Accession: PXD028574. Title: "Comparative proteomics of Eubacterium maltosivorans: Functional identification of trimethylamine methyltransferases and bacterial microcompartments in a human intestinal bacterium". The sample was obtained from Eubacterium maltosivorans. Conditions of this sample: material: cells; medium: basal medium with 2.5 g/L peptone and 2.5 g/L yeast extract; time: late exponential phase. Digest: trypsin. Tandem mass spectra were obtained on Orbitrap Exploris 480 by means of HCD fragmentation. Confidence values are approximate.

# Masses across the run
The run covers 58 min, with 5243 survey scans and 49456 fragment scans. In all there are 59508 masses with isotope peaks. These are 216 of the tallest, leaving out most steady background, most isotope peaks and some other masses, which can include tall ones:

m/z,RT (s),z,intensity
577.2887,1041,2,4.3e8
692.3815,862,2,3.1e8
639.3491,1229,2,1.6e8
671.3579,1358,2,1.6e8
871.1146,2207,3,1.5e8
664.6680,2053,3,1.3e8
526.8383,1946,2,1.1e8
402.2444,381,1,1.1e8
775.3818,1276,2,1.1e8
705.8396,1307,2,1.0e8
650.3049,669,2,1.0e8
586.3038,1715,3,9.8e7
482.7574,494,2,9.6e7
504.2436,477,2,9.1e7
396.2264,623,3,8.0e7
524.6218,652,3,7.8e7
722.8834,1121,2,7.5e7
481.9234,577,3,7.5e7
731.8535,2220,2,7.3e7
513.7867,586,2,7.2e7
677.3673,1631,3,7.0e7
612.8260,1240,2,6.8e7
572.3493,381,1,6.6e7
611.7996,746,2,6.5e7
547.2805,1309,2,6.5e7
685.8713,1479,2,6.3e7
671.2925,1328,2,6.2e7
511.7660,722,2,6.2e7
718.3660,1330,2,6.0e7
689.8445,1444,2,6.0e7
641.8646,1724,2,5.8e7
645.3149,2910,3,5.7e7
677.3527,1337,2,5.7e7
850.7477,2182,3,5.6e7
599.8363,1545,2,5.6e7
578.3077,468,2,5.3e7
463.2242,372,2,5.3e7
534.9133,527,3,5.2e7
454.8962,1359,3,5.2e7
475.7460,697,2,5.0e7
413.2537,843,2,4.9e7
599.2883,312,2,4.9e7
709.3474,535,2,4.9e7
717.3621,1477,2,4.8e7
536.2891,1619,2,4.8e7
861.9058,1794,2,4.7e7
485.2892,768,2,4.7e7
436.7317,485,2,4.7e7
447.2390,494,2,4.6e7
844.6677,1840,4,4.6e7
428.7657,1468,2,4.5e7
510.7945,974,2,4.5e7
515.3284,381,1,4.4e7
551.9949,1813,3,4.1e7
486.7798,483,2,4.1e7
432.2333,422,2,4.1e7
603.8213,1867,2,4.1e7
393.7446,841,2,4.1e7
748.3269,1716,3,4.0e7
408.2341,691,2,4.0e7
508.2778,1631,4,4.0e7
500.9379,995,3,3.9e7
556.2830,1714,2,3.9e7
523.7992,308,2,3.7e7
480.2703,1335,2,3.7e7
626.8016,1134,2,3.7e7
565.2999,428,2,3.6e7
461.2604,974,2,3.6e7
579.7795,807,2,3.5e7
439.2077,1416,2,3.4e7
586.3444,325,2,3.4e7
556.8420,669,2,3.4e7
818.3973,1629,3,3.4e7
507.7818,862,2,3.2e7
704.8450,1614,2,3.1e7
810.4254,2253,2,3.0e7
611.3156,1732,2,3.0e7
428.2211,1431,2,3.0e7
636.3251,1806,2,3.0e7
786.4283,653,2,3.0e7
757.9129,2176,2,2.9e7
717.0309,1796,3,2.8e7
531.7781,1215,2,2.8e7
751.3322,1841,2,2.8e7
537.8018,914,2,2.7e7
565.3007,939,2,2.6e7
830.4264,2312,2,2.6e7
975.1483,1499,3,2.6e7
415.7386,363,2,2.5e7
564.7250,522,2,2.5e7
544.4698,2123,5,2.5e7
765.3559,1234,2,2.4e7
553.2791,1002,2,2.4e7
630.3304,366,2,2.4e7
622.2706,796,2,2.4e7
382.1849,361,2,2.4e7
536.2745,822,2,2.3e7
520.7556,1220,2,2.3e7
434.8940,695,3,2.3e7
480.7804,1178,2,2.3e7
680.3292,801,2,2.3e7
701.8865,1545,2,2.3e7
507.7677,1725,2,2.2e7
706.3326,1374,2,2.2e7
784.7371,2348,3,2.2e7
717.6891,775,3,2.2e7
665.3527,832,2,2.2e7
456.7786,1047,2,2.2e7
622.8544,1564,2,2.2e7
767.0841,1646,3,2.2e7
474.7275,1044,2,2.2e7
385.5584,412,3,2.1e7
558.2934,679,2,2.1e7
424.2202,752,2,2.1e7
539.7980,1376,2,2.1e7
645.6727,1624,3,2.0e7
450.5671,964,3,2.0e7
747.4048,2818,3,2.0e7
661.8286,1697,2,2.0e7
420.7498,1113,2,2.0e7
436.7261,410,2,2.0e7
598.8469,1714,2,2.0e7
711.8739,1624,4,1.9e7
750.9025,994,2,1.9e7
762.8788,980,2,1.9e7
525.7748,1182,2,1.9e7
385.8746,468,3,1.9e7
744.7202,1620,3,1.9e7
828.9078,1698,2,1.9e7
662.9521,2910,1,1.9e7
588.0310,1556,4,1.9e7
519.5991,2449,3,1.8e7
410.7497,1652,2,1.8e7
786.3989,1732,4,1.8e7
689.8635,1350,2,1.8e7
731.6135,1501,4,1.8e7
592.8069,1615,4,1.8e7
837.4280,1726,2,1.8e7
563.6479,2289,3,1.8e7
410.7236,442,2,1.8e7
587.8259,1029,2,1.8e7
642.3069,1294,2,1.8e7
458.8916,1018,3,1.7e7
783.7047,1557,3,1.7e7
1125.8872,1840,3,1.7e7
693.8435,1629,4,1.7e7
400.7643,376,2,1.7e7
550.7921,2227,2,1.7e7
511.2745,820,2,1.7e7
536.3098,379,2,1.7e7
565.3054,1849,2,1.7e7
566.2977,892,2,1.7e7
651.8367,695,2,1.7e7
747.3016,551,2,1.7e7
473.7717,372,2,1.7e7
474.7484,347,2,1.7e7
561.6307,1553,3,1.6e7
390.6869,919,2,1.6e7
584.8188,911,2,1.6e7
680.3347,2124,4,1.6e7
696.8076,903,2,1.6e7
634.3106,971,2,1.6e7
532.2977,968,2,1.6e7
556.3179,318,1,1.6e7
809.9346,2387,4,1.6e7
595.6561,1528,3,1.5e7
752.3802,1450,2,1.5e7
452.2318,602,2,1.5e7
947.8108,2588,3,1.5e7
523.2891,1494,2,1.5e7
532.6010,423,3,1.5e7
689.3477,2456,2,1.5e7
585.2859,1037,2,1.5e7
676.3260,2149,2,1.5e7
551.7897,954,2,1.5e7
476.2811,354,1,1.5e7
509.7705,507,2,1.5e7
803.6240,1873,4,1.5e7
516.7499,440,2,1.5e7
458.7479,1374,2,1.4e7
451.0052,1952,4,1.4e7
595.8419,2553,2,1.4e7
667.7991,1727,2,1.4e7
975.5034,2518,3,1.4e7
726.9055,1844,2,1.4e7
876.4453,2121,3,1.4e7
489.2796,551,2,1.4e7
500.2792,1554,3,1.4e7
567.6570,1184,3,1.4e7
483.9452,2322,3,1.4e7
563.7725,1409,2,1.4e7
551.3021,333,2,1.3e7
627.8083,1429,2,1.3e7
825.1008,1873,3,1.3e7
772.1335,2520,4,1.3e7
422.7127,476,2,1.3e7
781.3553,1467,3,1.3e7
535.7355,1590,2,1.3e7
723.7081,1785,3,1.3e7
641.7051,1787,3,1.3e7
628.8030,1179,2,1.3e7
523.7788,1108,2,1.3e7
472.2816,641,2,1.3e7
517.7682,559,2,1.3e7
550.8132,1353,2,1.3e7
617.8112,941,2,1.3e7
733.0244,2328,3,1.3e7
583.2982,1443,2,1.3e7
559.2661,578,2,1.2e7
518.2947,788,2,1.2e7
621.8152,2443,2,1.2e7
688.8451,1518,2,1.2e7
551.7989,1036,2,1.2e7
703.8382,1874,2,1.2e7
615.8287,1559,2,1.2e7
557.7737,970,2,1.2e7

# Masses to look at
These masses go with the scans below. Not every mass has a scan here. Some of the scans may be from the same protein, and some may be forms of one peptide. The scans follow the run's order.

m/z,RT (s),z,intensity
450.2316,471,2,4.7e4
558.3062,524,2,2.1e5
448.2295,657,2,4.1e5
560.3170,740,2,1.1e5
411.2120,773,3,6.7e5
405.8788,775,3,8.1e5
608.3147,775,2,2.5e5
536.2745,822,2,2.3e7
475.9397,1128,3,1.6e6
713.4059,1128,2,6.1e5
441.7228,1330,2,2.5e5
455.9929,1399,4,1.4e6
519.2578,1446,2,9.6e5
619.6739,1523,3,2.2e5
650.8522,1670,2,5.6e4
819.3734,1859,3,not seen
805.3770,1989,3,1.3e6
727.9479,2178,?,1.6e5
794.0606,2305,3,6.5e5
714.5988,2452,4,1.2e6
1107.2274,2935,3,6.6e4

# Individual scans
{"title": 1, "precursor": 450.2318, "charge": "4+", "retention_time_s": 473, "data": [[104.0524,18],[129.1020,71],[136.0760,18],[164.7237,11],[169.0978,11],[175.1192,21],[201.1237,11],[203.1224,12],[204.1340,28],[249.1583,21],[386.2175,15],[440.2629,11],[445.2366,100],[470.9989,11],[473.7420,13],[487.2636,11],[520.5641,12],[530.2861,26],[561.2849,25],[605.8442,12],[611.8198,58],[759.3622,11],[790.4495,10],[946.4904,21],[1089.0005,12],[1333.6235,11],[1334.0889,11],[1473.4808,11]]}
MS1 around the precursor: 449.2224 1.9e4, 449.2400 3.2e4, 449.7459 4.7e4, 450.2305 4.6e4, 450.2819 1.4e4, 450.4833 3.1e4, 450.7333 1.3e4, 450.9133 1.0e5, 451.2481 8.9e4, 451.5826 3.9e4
Possible sequences: unknown

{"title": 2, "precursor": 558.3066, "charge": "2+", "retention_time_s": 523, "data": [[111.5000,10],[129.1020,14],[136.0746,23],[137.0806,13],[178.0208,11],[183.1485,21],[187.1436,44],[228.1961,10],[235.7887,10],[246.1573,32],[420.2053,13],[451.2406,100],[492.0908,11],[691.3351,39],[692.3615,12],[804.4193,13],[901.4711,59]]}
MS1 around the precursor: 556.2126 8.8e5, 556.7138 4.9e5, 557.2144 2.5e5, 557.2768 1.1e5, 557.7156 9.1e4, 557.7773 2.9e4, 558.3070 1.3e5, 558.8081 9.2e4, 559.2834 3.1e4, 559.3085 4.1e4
Possible sequences:
- TLPISDKDAR 90%
Protein: Transcriptional regulator MraZ (mraZ, A0A2A5TAF5)
Peak assignments:
y(8)++: 451.24
y(8)+: 901.47
a(2)+: 187.14
y(6)+: 691.34
y(2)+: 246.16
y(7)+: 804.42

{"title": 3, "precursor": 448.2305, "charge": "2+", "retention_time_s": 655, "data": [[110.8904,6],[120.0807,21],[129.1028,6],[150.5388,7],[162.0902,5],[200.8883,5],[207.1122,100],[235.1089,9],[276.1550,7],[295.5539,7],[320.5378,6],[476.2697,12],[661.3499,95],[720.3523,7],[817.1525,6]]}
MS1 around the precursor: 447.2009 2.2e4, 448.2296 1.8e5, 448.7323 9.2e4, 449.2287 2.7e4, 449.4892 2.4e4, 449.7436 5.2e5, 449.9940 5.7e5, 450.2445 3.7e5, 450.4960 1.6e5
Possible sequences:
- SFGQSLEK 90%
Protein: Formate dehydrogenase subunit alpha (CPZ25_017800, A0A4P9CBW6)
Peak assignments:
a(2)+: 207.11
y(6)+: 661.35
Imm-F: 120.08
y(4)+: 476.27
b(2)+: 235.11
y(2)+: 276.16
y(1)-H2O+: 129.10

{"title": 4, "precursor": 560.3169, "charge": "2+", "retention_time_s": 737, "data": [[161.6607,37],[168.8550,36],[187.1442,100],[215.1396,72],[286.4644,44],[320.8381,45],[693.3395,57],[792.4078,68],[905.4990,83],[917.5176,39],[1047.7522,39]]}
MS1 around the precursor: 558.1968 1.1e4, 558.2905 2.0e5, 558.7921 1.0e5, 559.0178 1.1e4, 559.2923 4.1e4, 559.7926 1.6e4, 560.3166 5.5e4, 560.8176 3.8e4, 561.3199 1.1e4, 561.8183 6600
Possible sequences:
- TIIVTGSSDVK 90%
Protein: Riboflavin biosynthesis protein RibD (ribD, A0A4P9C585)
Peak assignments:
a(2)+: 187.14
y(9)+: 905.50
b(2)+: 215.14
y(8)+: 792.41
y(7)+: 693.34

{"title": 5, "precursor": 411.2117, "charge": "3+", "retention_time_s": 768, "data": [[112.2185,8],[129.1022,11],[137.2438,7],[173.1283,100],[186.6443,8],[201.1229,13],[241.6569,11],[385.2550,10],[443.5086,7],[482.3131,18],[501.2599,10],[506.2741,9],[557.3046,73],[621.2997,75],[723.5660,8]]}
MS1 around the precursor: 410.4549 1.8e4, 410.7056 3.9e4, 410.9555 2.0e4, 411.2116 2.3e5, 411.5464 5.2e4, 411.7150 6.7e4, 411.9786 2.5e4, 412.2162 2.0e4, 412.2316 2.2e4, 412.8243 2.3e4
Possible sequences:
- VMM[Oxidation]DEKPPLR 80%
- VM[Oxidation]MDEKPPLR 10%
Localization is not certain.
Protein: Phenylalanine--tRNA ligase alpha subunit (pheS, A0A4P9C4T2)
Peak assignments (first sequence):
y(4)+: 482.31
y(4)++: 241.66
y(8)++: 501.26
y(3)+: 385.26

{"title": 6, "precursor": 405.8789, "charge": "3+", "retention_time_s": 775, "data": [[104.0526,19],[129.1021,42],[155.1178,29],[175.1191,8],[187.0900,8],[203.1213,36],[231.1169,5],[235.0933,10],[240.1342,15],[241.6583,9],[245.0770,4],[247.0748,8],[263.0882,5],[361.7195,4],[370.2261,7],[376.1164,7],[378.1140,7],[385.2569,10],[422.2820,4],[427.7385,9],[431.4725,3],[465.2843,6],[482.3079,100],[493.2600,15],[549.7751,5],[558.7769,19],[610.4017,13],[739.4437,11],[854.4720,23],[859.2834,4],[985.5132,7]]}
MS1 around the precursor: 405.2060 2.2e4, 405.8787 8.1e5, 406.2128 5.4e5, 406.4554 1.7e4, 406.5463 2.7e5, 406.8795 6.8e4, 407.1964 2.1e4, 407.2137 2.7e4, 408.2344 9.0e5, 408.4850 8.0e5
Possible sequences:
- VMMDEKPPLR 99%
Protein: Phenylalanine--tRNA ligase alpha subunit (pheS, A0A4P9C4T2)
Peak assignments:
y(4)+: 482.31
a(2)+: 203.12
y(7)+: 854.47
Imm-M: 104.05
y(9)++: 558.78
y(8)++: 493.26
y(5)+: 610.40
y(6)+: 739.44
y(3)+: 385.26
int MM-CO: 235.09
y(4)++: 241.66
y(7)++: 427.74
int MD: 247.07
y(1)+: 175.12
int MMD: 378.11
y(6)++: 370.23
y(8)+: 985.51
int MDE: 376.12
y(4)-NH3+: 465.28
y(9)-H2O++: 549.78
int MM: 263.09
b(2)+: 231.12
int DE: 245.08

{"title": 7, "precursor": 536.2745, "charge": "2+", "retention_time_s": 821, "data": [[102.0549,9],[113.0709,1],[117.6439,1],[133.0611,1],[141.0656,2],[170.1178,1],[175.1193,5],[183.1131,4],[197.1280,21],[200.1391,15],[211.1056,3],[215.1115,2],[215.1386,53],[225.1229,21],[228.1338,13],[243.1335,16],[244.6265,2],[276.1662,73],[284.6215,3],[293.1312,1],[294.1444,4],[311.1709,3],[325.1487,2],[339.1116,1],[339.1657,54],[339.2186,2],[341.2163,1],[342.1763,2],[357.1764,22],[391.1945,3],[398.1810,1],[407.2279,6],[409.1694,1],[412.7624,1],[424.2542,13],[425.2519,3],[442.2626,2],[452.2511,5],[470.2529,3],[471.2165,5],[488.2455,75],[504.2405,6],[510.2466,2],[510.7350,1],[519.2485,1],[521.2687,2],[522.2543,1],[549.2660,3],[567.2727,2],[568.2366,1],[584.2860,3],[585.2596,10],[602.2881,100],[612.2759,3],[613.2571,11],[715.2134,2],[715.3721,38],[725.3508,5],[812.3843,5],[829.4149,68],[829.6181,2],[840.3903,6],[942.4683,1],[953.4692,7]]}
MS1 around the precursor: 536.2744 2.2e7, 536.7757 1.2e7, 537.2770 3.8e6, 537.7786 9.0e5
Possible sequences:
- ELNINPDTR 99%
Protein: Small ribosomal subunit protein uS13 (rpsM, A0A4P9C8H4)
Peak assignments:
y(5)+: 602.29
y(4)+: 488.25
y(2)+: 276.17
y(7)+: 829.41
b(3)-H2O+: 339.17
a(2)+: 215.14
y(6)+: 715.37
b(3)+: 357.18
b(2)-H2O+: 225.12
b(2)+: 243.13
int LN-CO: 200.14
int LN: 228.13
y(5)-NH3+: 585.26
a(1)+: 102.05
b(4)-H2O+: 452.25
y(4)-NH3+: 471.22
y(7)-NH3+: 812.38
y(1)+: 175.12
y(3)+: 391.19
y(4)++: 244.63
int NIN: 342.18
b(5)-NH3+: 567.27
int LNI: 341.22
y(5)-NH3++: 293.13

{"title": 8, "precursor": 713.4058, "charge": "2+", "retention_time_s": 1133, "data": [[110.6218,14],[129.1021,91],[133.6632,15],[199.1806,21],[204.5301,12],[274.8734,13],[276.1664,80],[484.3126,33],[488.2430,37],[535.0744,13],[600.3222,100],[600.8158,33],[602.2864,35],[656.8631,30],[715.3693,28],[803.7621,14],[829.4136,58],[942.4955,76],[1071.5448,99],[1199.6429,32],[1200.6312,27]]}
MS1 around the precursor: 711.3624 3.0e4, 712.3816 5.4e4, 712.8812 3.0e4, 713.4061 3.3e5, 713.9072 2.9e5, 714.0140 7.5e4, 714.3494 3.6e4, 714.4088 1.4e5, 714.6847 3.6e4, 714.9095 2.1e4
Relative to scan 7, this peptide measures about 354.26 Da heavier. Recurring here: scan 7's y(2)+, y(4)+, y(5)+, y(6)+ and y(7)+.
Possible sequences:
- ILKELNINPDTR 99%
Protein: Small ribosomal subunit protein uS13 (rpsM, A0A4P9C8H4)
Peak assignments:
y(10)++: 600.32
y(9)+: 1071.54
y(2)+: 276.17
y(8)+: 942.50
y(7)+: 829.41
y(4)+: 488.24
y(5)+: 602.29
b(4)+: 484.31
y(10)+: 1199.64
y(11)++: 656.86
y(6)+: 715.37
a(2)+: 199.18

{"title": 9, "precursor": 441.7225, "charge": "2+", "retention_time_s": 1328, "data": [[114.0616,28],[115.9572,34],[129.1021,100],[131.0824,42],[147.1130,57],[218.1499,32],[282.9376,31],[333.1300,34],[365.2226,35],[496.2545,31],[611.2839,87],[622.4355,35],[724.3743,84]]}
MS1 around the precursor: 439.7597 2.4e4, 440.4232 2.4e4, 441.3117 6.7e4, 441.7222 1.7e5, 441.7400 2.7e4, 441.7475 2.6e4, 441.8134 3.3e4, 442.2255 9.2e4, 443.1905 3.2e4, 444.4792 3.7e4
Possible sequences:
- GTLDMFAK 99%
Protein: Phenylalanine--tRNA ligase alpha subunit (pheS, A0A4P9C4T2)
Peak assignments:
y(1)-H2O+: 129.10
y(5)+: 611.28
y(6)+: 724.37
y(1)+: 147.11
a(2)+: 131.08
y(3)+: 365.22
y(2)+: 218.15
y(4)+: 496.25

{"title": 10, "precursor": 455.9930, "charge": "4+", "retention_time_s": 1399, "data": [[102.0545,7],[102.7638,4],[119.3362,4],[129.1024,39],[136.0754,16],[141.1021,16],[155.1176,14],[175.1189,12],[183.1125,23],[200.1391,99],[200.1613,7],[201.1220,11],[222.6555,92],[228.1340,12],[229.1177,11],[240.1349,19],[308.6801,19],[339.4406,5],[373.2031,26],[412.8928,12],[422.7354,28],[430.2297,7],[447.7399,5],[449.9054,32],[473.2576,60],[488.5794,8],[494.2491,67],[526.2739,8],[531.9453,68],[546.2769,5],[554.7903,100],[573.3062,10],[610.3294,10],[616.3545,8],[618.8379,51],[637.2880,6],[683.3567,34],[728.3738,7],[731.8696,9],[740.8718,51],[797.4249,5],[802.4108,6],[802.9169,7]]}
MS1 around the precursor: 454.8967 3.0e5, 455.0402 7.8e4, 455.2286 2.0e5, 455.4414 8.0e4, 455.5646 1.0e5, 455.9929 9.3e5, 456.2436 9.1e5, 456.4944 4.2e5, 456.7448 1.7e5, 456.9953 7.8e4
Possible sequences:
- NILDEKYTVEGDLRR 99%
Protein: Small ribosomal subunit protein uS13 (rpsM, A0A4P9C8H4)
Peak assignments:
y(9)++: 554.79
a(2)+: 200.14
y(3)++: 222.66
y(13)+++: 531.95
y(12)+++: 494.25
y(8)++: 473.26
y(12)++: 740.87
y(10)++: 618.84
y(11)++: 683.36
y(7)++: 422.74
y(6)++: 373.20
int TV-H2O: 183.11
y(5)++: 308.68
Imm-Y: 136.08
b(2)+: 228.13
y(1)+: 175.12
y(10)+++: 412.89
int TV: 201.12
int LD: 229.12
y(10)-NH3++: 610.33
y(12)-H2O++: 731.87
y(5)+: 616.35
Imm-E: 102.05
y(6)-NH3+: 728.37
y(9)-NH3++: 546.28

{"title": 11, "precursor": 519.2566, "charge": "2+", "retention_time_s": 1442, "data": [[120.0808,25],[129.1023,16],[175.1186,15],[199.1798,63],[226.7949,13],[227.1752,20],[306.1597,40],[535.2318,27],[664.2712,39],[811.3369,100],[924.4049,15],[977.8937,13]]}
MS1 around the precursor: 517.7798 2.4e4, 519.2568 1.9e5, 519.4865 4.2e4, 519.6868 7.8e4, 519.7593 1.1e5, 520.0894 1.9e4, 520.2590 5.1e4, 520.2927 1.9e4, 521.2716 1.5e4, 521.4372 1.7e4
Possible sequences:
- LLFENDMR 99%
Protein: Phenylalanine--tRNA ligase alpha subunit (pheS, A0A4P9C4T2)
Peak assignments:
y(6)+: 811.34
a(2)+: 199.18
y(2)+: 306.16
y(5)+: 664.27
y(4)+: 535.23
Imm-F: 120.08
b(2)+: 227.18
y(1)+: 175.12

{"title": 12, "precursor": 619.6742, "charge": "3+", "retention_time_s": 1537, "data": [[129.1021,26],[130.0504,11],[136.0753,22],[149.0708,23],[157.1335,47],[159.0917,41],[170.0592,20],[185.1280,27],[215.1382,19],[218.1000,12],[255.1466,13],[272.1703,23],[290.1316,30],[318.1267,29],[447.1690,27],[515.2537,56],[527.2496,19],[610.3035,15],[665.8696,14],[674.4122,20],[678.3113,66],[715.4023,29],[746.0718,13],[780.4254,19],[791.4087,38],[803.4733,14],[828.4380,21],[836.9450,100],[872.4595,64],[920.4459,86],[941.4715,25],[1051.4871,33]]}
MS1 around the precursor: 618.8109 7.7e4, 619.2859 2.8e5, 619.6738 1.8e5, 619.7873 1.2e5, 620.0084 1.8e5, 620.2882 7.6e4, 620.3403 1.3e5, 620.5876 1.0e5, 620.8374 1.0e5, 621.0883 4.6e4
Possible sequences:
- LANEVREEIETGLAGKK 90%
Protein: Phenylalanine--tRNA ligase alpha subunit (pheS, A0A4P9C4T2)
Peak assignments:
y(15)++: 836.95
y(16)++: 872.46
a(2)+: 157.13
y(13)++: 715.40
b(2)+: 185.13
y(1)-H2O+: 129.10
b(8)+: 941.47
y(15)-NH3++: 828.44
y(7)+: 674.41
y(12)++: 665.87
y(8)+: 803.47
Probably co-isolated: WMELYGGEPR (2+), giving y(2)+ 272.17, b(2)+ 318.13, b(3)+ 447.17, y(5)+ 515.25, y(8)+ 920.45, y(9)+ 1051.49

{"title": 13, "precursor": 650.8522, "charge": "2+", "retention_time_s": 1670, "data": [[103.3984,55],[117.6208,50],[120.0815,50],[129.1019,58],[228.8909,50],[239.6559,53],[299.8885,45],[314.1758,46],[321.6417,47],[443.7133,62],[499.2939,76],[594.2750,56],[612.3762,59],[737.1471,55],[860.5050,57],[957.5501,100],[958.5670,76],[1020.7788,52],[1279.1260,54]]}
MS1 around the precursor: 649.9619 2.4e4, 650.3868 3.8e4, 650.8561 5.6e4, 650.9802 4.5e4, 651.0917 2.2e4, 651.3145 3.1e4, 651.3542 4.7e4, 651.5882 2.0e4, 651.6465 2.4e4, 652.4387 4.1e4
Possible sequences:
- AGTNPFTIPLNR 90%
Protein: Crp/Fnr family transcriptional regulator (CPZ25_003685, A0A4P9C4U6)
Peak assignments:
y(8)+: 957.55
y(4)+: 499.29
y(5)+: 612.38
y(7)+: 860.51
Imm-F: 120.08

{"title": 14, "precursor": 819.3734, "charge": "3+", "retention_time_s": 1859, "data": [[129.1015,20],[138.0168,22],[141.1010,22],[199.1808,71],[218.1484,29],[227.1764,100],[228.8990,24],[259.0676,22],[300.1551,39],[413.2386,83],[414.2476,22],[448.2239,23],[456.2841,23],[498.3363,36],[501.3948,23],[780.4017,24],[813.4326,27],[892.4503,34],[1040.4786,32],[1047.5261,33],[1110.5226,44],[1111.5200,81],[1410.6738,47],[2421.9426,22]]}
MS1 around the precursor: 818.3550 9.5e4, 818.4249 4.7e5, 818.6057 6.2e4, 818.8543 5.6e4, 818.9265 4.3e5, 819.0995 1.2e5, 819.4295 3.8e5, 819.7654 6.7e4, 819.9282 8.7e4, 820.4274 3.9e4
Possible sequences: unidentified

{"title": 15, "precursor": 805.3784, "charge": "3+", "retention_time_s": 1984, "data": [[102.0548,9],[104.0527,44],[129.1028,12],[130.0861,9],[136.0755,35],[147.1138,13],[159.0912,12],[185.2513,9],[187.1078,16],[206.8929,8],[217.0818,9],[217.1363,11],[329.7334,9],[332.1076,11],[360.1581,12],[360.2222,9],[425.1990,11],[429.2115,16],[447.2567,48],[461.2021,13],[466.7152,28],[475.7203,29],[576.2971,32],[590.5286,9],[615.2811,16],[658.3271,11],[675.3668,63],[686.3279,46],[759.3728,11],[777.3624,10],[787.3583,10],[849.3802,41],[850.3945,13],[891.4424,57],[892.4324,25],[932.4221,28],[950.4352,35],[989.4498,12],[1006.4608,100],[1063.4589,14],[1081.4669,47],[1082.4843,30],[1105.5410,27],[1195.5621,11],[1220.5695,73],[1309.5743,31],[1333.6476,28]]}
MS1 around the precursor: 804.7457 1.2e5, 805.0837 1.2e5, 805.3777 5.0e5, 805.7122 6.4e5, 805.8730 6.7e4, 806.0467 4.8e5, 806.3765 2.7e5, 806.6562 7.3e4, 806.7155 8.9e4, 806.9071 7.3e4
Possible sequences:
- NKGEWAYTMIDVDSEVESNVK 99%
Protein: D-3-phosphoglycerate dehydrogenase (CPZ25_016590, A0A4P9CDB3)
Peak assignments:
y(9)+: 1006.46
y(11)+: 1220.57
y(6)+: 675.37
y(8)+: 891.44
y(4)+: 447.26
b(9)+: 1081.47
b(6)+: 686.33
Imm-M: 104.05
b(7)+: 849.38
Imm-Y: 136.08
b(8)+: 950.44
y(5)+: 576.30
b(11)+: 1309.57
b(8)++: 475.72
b(8)-H2O++: 466.72
b(8)-H2O+: 932.42
y(12)+: 1333.65
y(10)+: 1105.54
b(4)+: 429.21
b(5)+: 615.28
b(9)-H2O+: 1063.46
y(1)+: 147.11
Imm-W: 159.09
y(1)-H2O+: 129.10
y(9)-NH3+: 989.45
int MID: 360.16
int DSE: 332.11
y(12)-H2O++: 658.33
b(7)++: 425.20
Imm-E: 102.05
int SE: 217.08
y(3)+: 360.22
y(1)-NH3+: 130.09

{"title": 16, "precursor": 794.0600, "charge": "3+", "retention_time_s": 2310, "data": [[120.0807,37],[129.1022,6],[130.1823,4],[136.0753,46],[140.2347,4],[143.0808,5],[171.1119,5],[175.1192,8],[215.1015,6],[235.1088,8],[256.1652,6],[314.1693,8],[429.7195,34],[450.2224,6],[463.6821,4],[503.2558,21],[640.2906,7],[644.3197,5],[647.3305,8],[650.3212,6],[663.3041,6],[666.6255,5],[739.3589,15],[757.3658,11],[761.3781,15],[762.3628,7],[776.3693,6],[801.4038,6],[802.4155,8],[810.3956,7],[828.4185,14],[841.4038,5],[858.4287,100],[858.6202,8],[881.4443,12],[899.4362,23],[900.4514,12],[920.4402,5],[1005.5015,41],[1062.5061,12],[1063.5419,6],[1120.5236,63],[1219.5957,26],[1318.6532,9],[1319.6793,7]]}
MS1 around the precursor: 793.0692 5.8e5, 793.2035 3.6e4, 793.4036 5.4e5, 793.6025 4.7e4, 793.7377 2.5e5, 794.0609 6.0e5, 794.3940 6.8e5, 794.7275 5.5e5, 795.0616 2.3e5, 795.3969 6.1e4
Possible sequences:
- AALEDGTVAAYVVDFPNEETLR 99%
Protein: D-3-phosphoglycerate dehydrogenase (CPZ25_016590, A0A4P9CDB3)
Peak assignments:
y(7)+: 858.43
y(9)+: 1120.52
Imm-Y: 136.08
y(8)+: 1005.50
Imm-F: 120.08
y(7)++: 429.72
y(10)+: 1219.60
b(10)+: 899.44
y(8)++: 503.26
y(6)+: 761.38
b(8)-H2O+: 739.36
b(9)+: 828.42
b(11)+: 1062.51
b(10)-H2O+: 881.44
b(8)+: 757.37
y(11)+: 1318.65
y(5)+: 647.33
int ALE: 314.17
int AY: 235.11
y(1)+: 175.12
b(9)-H2O+: 810.40
b(7)-H2O+: 640.29
b(3)+: 256.17
int VD: 215.10
int VA: 171.11
y(7)-NH3+: 841.40
b(2)+: 143.08

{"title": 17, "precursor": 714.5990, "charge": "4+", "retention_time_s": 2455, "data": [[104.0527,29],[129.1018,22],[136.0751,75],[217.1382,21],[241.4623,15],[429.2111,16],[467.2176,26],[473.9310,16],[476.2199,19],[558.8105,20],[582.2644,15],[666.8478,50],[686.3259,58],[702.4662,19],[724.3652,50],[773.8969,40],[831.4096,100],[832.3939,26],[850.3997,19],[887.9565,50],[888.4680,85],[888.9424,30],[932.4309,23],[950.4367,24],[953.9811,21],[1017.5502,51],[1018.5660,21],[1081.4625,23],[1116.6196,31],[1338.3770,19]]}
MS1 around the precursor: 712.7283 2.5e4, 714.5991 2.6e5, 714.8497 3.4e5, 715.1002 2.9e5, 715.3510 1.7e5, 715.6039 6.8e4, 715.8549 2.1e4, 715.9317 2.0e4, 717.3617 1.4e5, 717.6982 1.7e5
Compared with scan 15, the neutral mass is about 441.25 Da heavier. The peaks in common include scan 15's b(4)+, b(6)+, b(8)+ and b(9)+. Shifted by that mass: scan 15's y(5)+ to 1017.55 (y(9)+ here), y(6)+ to 1116.62 (y(10)+ here).
Possible sequences:
- NKGEWAYTMIDVDSEVESNVKEALK 90%
Protein: D-3-phosphoglycerate dehydrogenase (CPZ25_016590, A0A4P9CDB3)
Peak assignments:
y(15)++: 831.41
Imm-Y: 136.08
b(6)+: 686.33
y(9)+: 1017.55
y(12)++: 666.85
y(13)++: 724.37
y(16)++: 887.96
y(14)++: 773.90
y(10)+: 1116.62
Imm-M: 104.05
b(8)-NH3++: 467.22
b(8)+: 950.44
b(9)+: 1081.46
b(8)-H2O+: 932.43
y(1)-H2O+: 129.10
y(10)++: 558.81
b(4)+: 429.21

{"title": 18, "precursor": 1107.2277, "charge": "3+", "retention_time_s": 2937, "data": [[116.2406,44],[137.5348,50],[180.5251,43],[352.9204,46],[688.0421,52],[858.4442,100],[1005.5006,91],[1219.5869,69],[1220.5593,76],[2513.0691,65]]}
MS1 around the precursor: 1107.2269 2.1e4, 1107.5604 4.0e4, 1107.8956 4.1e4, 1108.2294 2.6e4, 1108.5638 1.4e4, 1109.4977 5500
Against scan 16, the neutral mass is about 939.50 Da heavier. Recurring here: that scan's y(7)+, y(8)+ and y(10)+.
Possible sequences:
- GGLVDDAALKAALEDGTVAAYVVDFPNEETLR 60%
Protein: D-3-phosphoglycerate dehydrogenase (CPZ25_016590, A0A4P9CDB3), if the peptide is right
Peak assignments:
y(7)+: 858.44
y(8)+: 1005.50
y(10)+: 1219.59

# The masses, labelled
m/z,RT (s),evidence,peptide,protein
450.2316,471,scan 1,no label,-
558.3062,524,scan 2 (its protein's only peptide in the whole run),TLPISDKDAR,mraZ (rests on one peptide)
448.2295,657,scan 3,SFGQSLEK,Formate dehydrogenase subunit alpha (A0A4P9CBW6)
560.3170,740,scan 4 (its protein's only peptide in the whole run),TIIVTGSSDVK,ribD (rests on one peptide)
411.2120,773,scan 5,VMM[Oxidation]DEKPPLR (site uncertain),pheS
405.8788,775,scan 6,VMMDEKPPLR,pheS
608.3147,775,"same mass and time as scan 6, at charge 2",VMMDEKPPLR,pheS
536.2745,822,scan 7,ELNINPDTR,rpsM
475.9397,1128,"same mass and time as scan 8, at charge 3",ILKELNINPDTR,rpsM
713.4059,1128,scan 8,ILKELNINPDTR,rpsM
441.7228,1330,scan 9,GTLDMFAK,pheS
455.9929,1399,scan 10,NILDEKYTVEGDLRR,rpsM
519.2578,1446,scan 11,LLFENDMR,pheS
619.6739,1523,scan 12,LANEVREEIETGLAGKK,pheS
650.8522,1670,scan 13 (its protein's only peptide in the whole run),AGTNPFTIPLNR,Crp/Fnr family transcriptional regulator (A0A4P9C4U6) (rests on one peptide)
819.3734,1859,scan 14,no label,-
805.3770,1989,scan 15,NKGEWAYTMIDVDSEVESNVK,D-3-phosphoglycerate dehydrogenase (A0A4P9CDB3)
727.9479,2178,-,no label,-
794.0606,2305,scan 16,AALEDGTVAAYVVDFPNEETLR,D-3-phosphoglycerate dehydrogenase (A0A4P9CDB3)
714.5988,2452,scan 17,NKGEWAYTMIDVDSEVESNVKEALK,D-3-phosphoglycerate dehydrogenase (A0A4P9CDB3)
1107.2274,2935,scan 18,GGLVDDAALKAALEDGTVAAYVVDFPNEETLR (uncertain),"D-3-phosphoglycerate dehydrogenase (A0A4P9CDB3), if the peptide is right"

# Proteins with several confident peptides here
- Scans 5, 6, 9, 11 and 12: 4 peptides of Phenylalanine--tRNA ligase alpha subunit (pheS, A0A4P9C4T2). These scans cover residues 60-76, 178-187, 227-234 and 327-334 of its 340 residues.
- Scans 7, 8 and 10: 3 peptides of Small ribosomal subunit protein uS13 (rpsM, A0A4P9C8H4). These scans cover residues 33-44 and 58-72 of its 122 residues.
- Scans 15, 16 and 17: 3 peptides of D-3-phosphoglycerate dehydrogenase (CPZ25_016590, A0A4P9CDB3). These scans cover residues 242-263 and 353-377 of its 389 residues. Scan 18 may belong here too.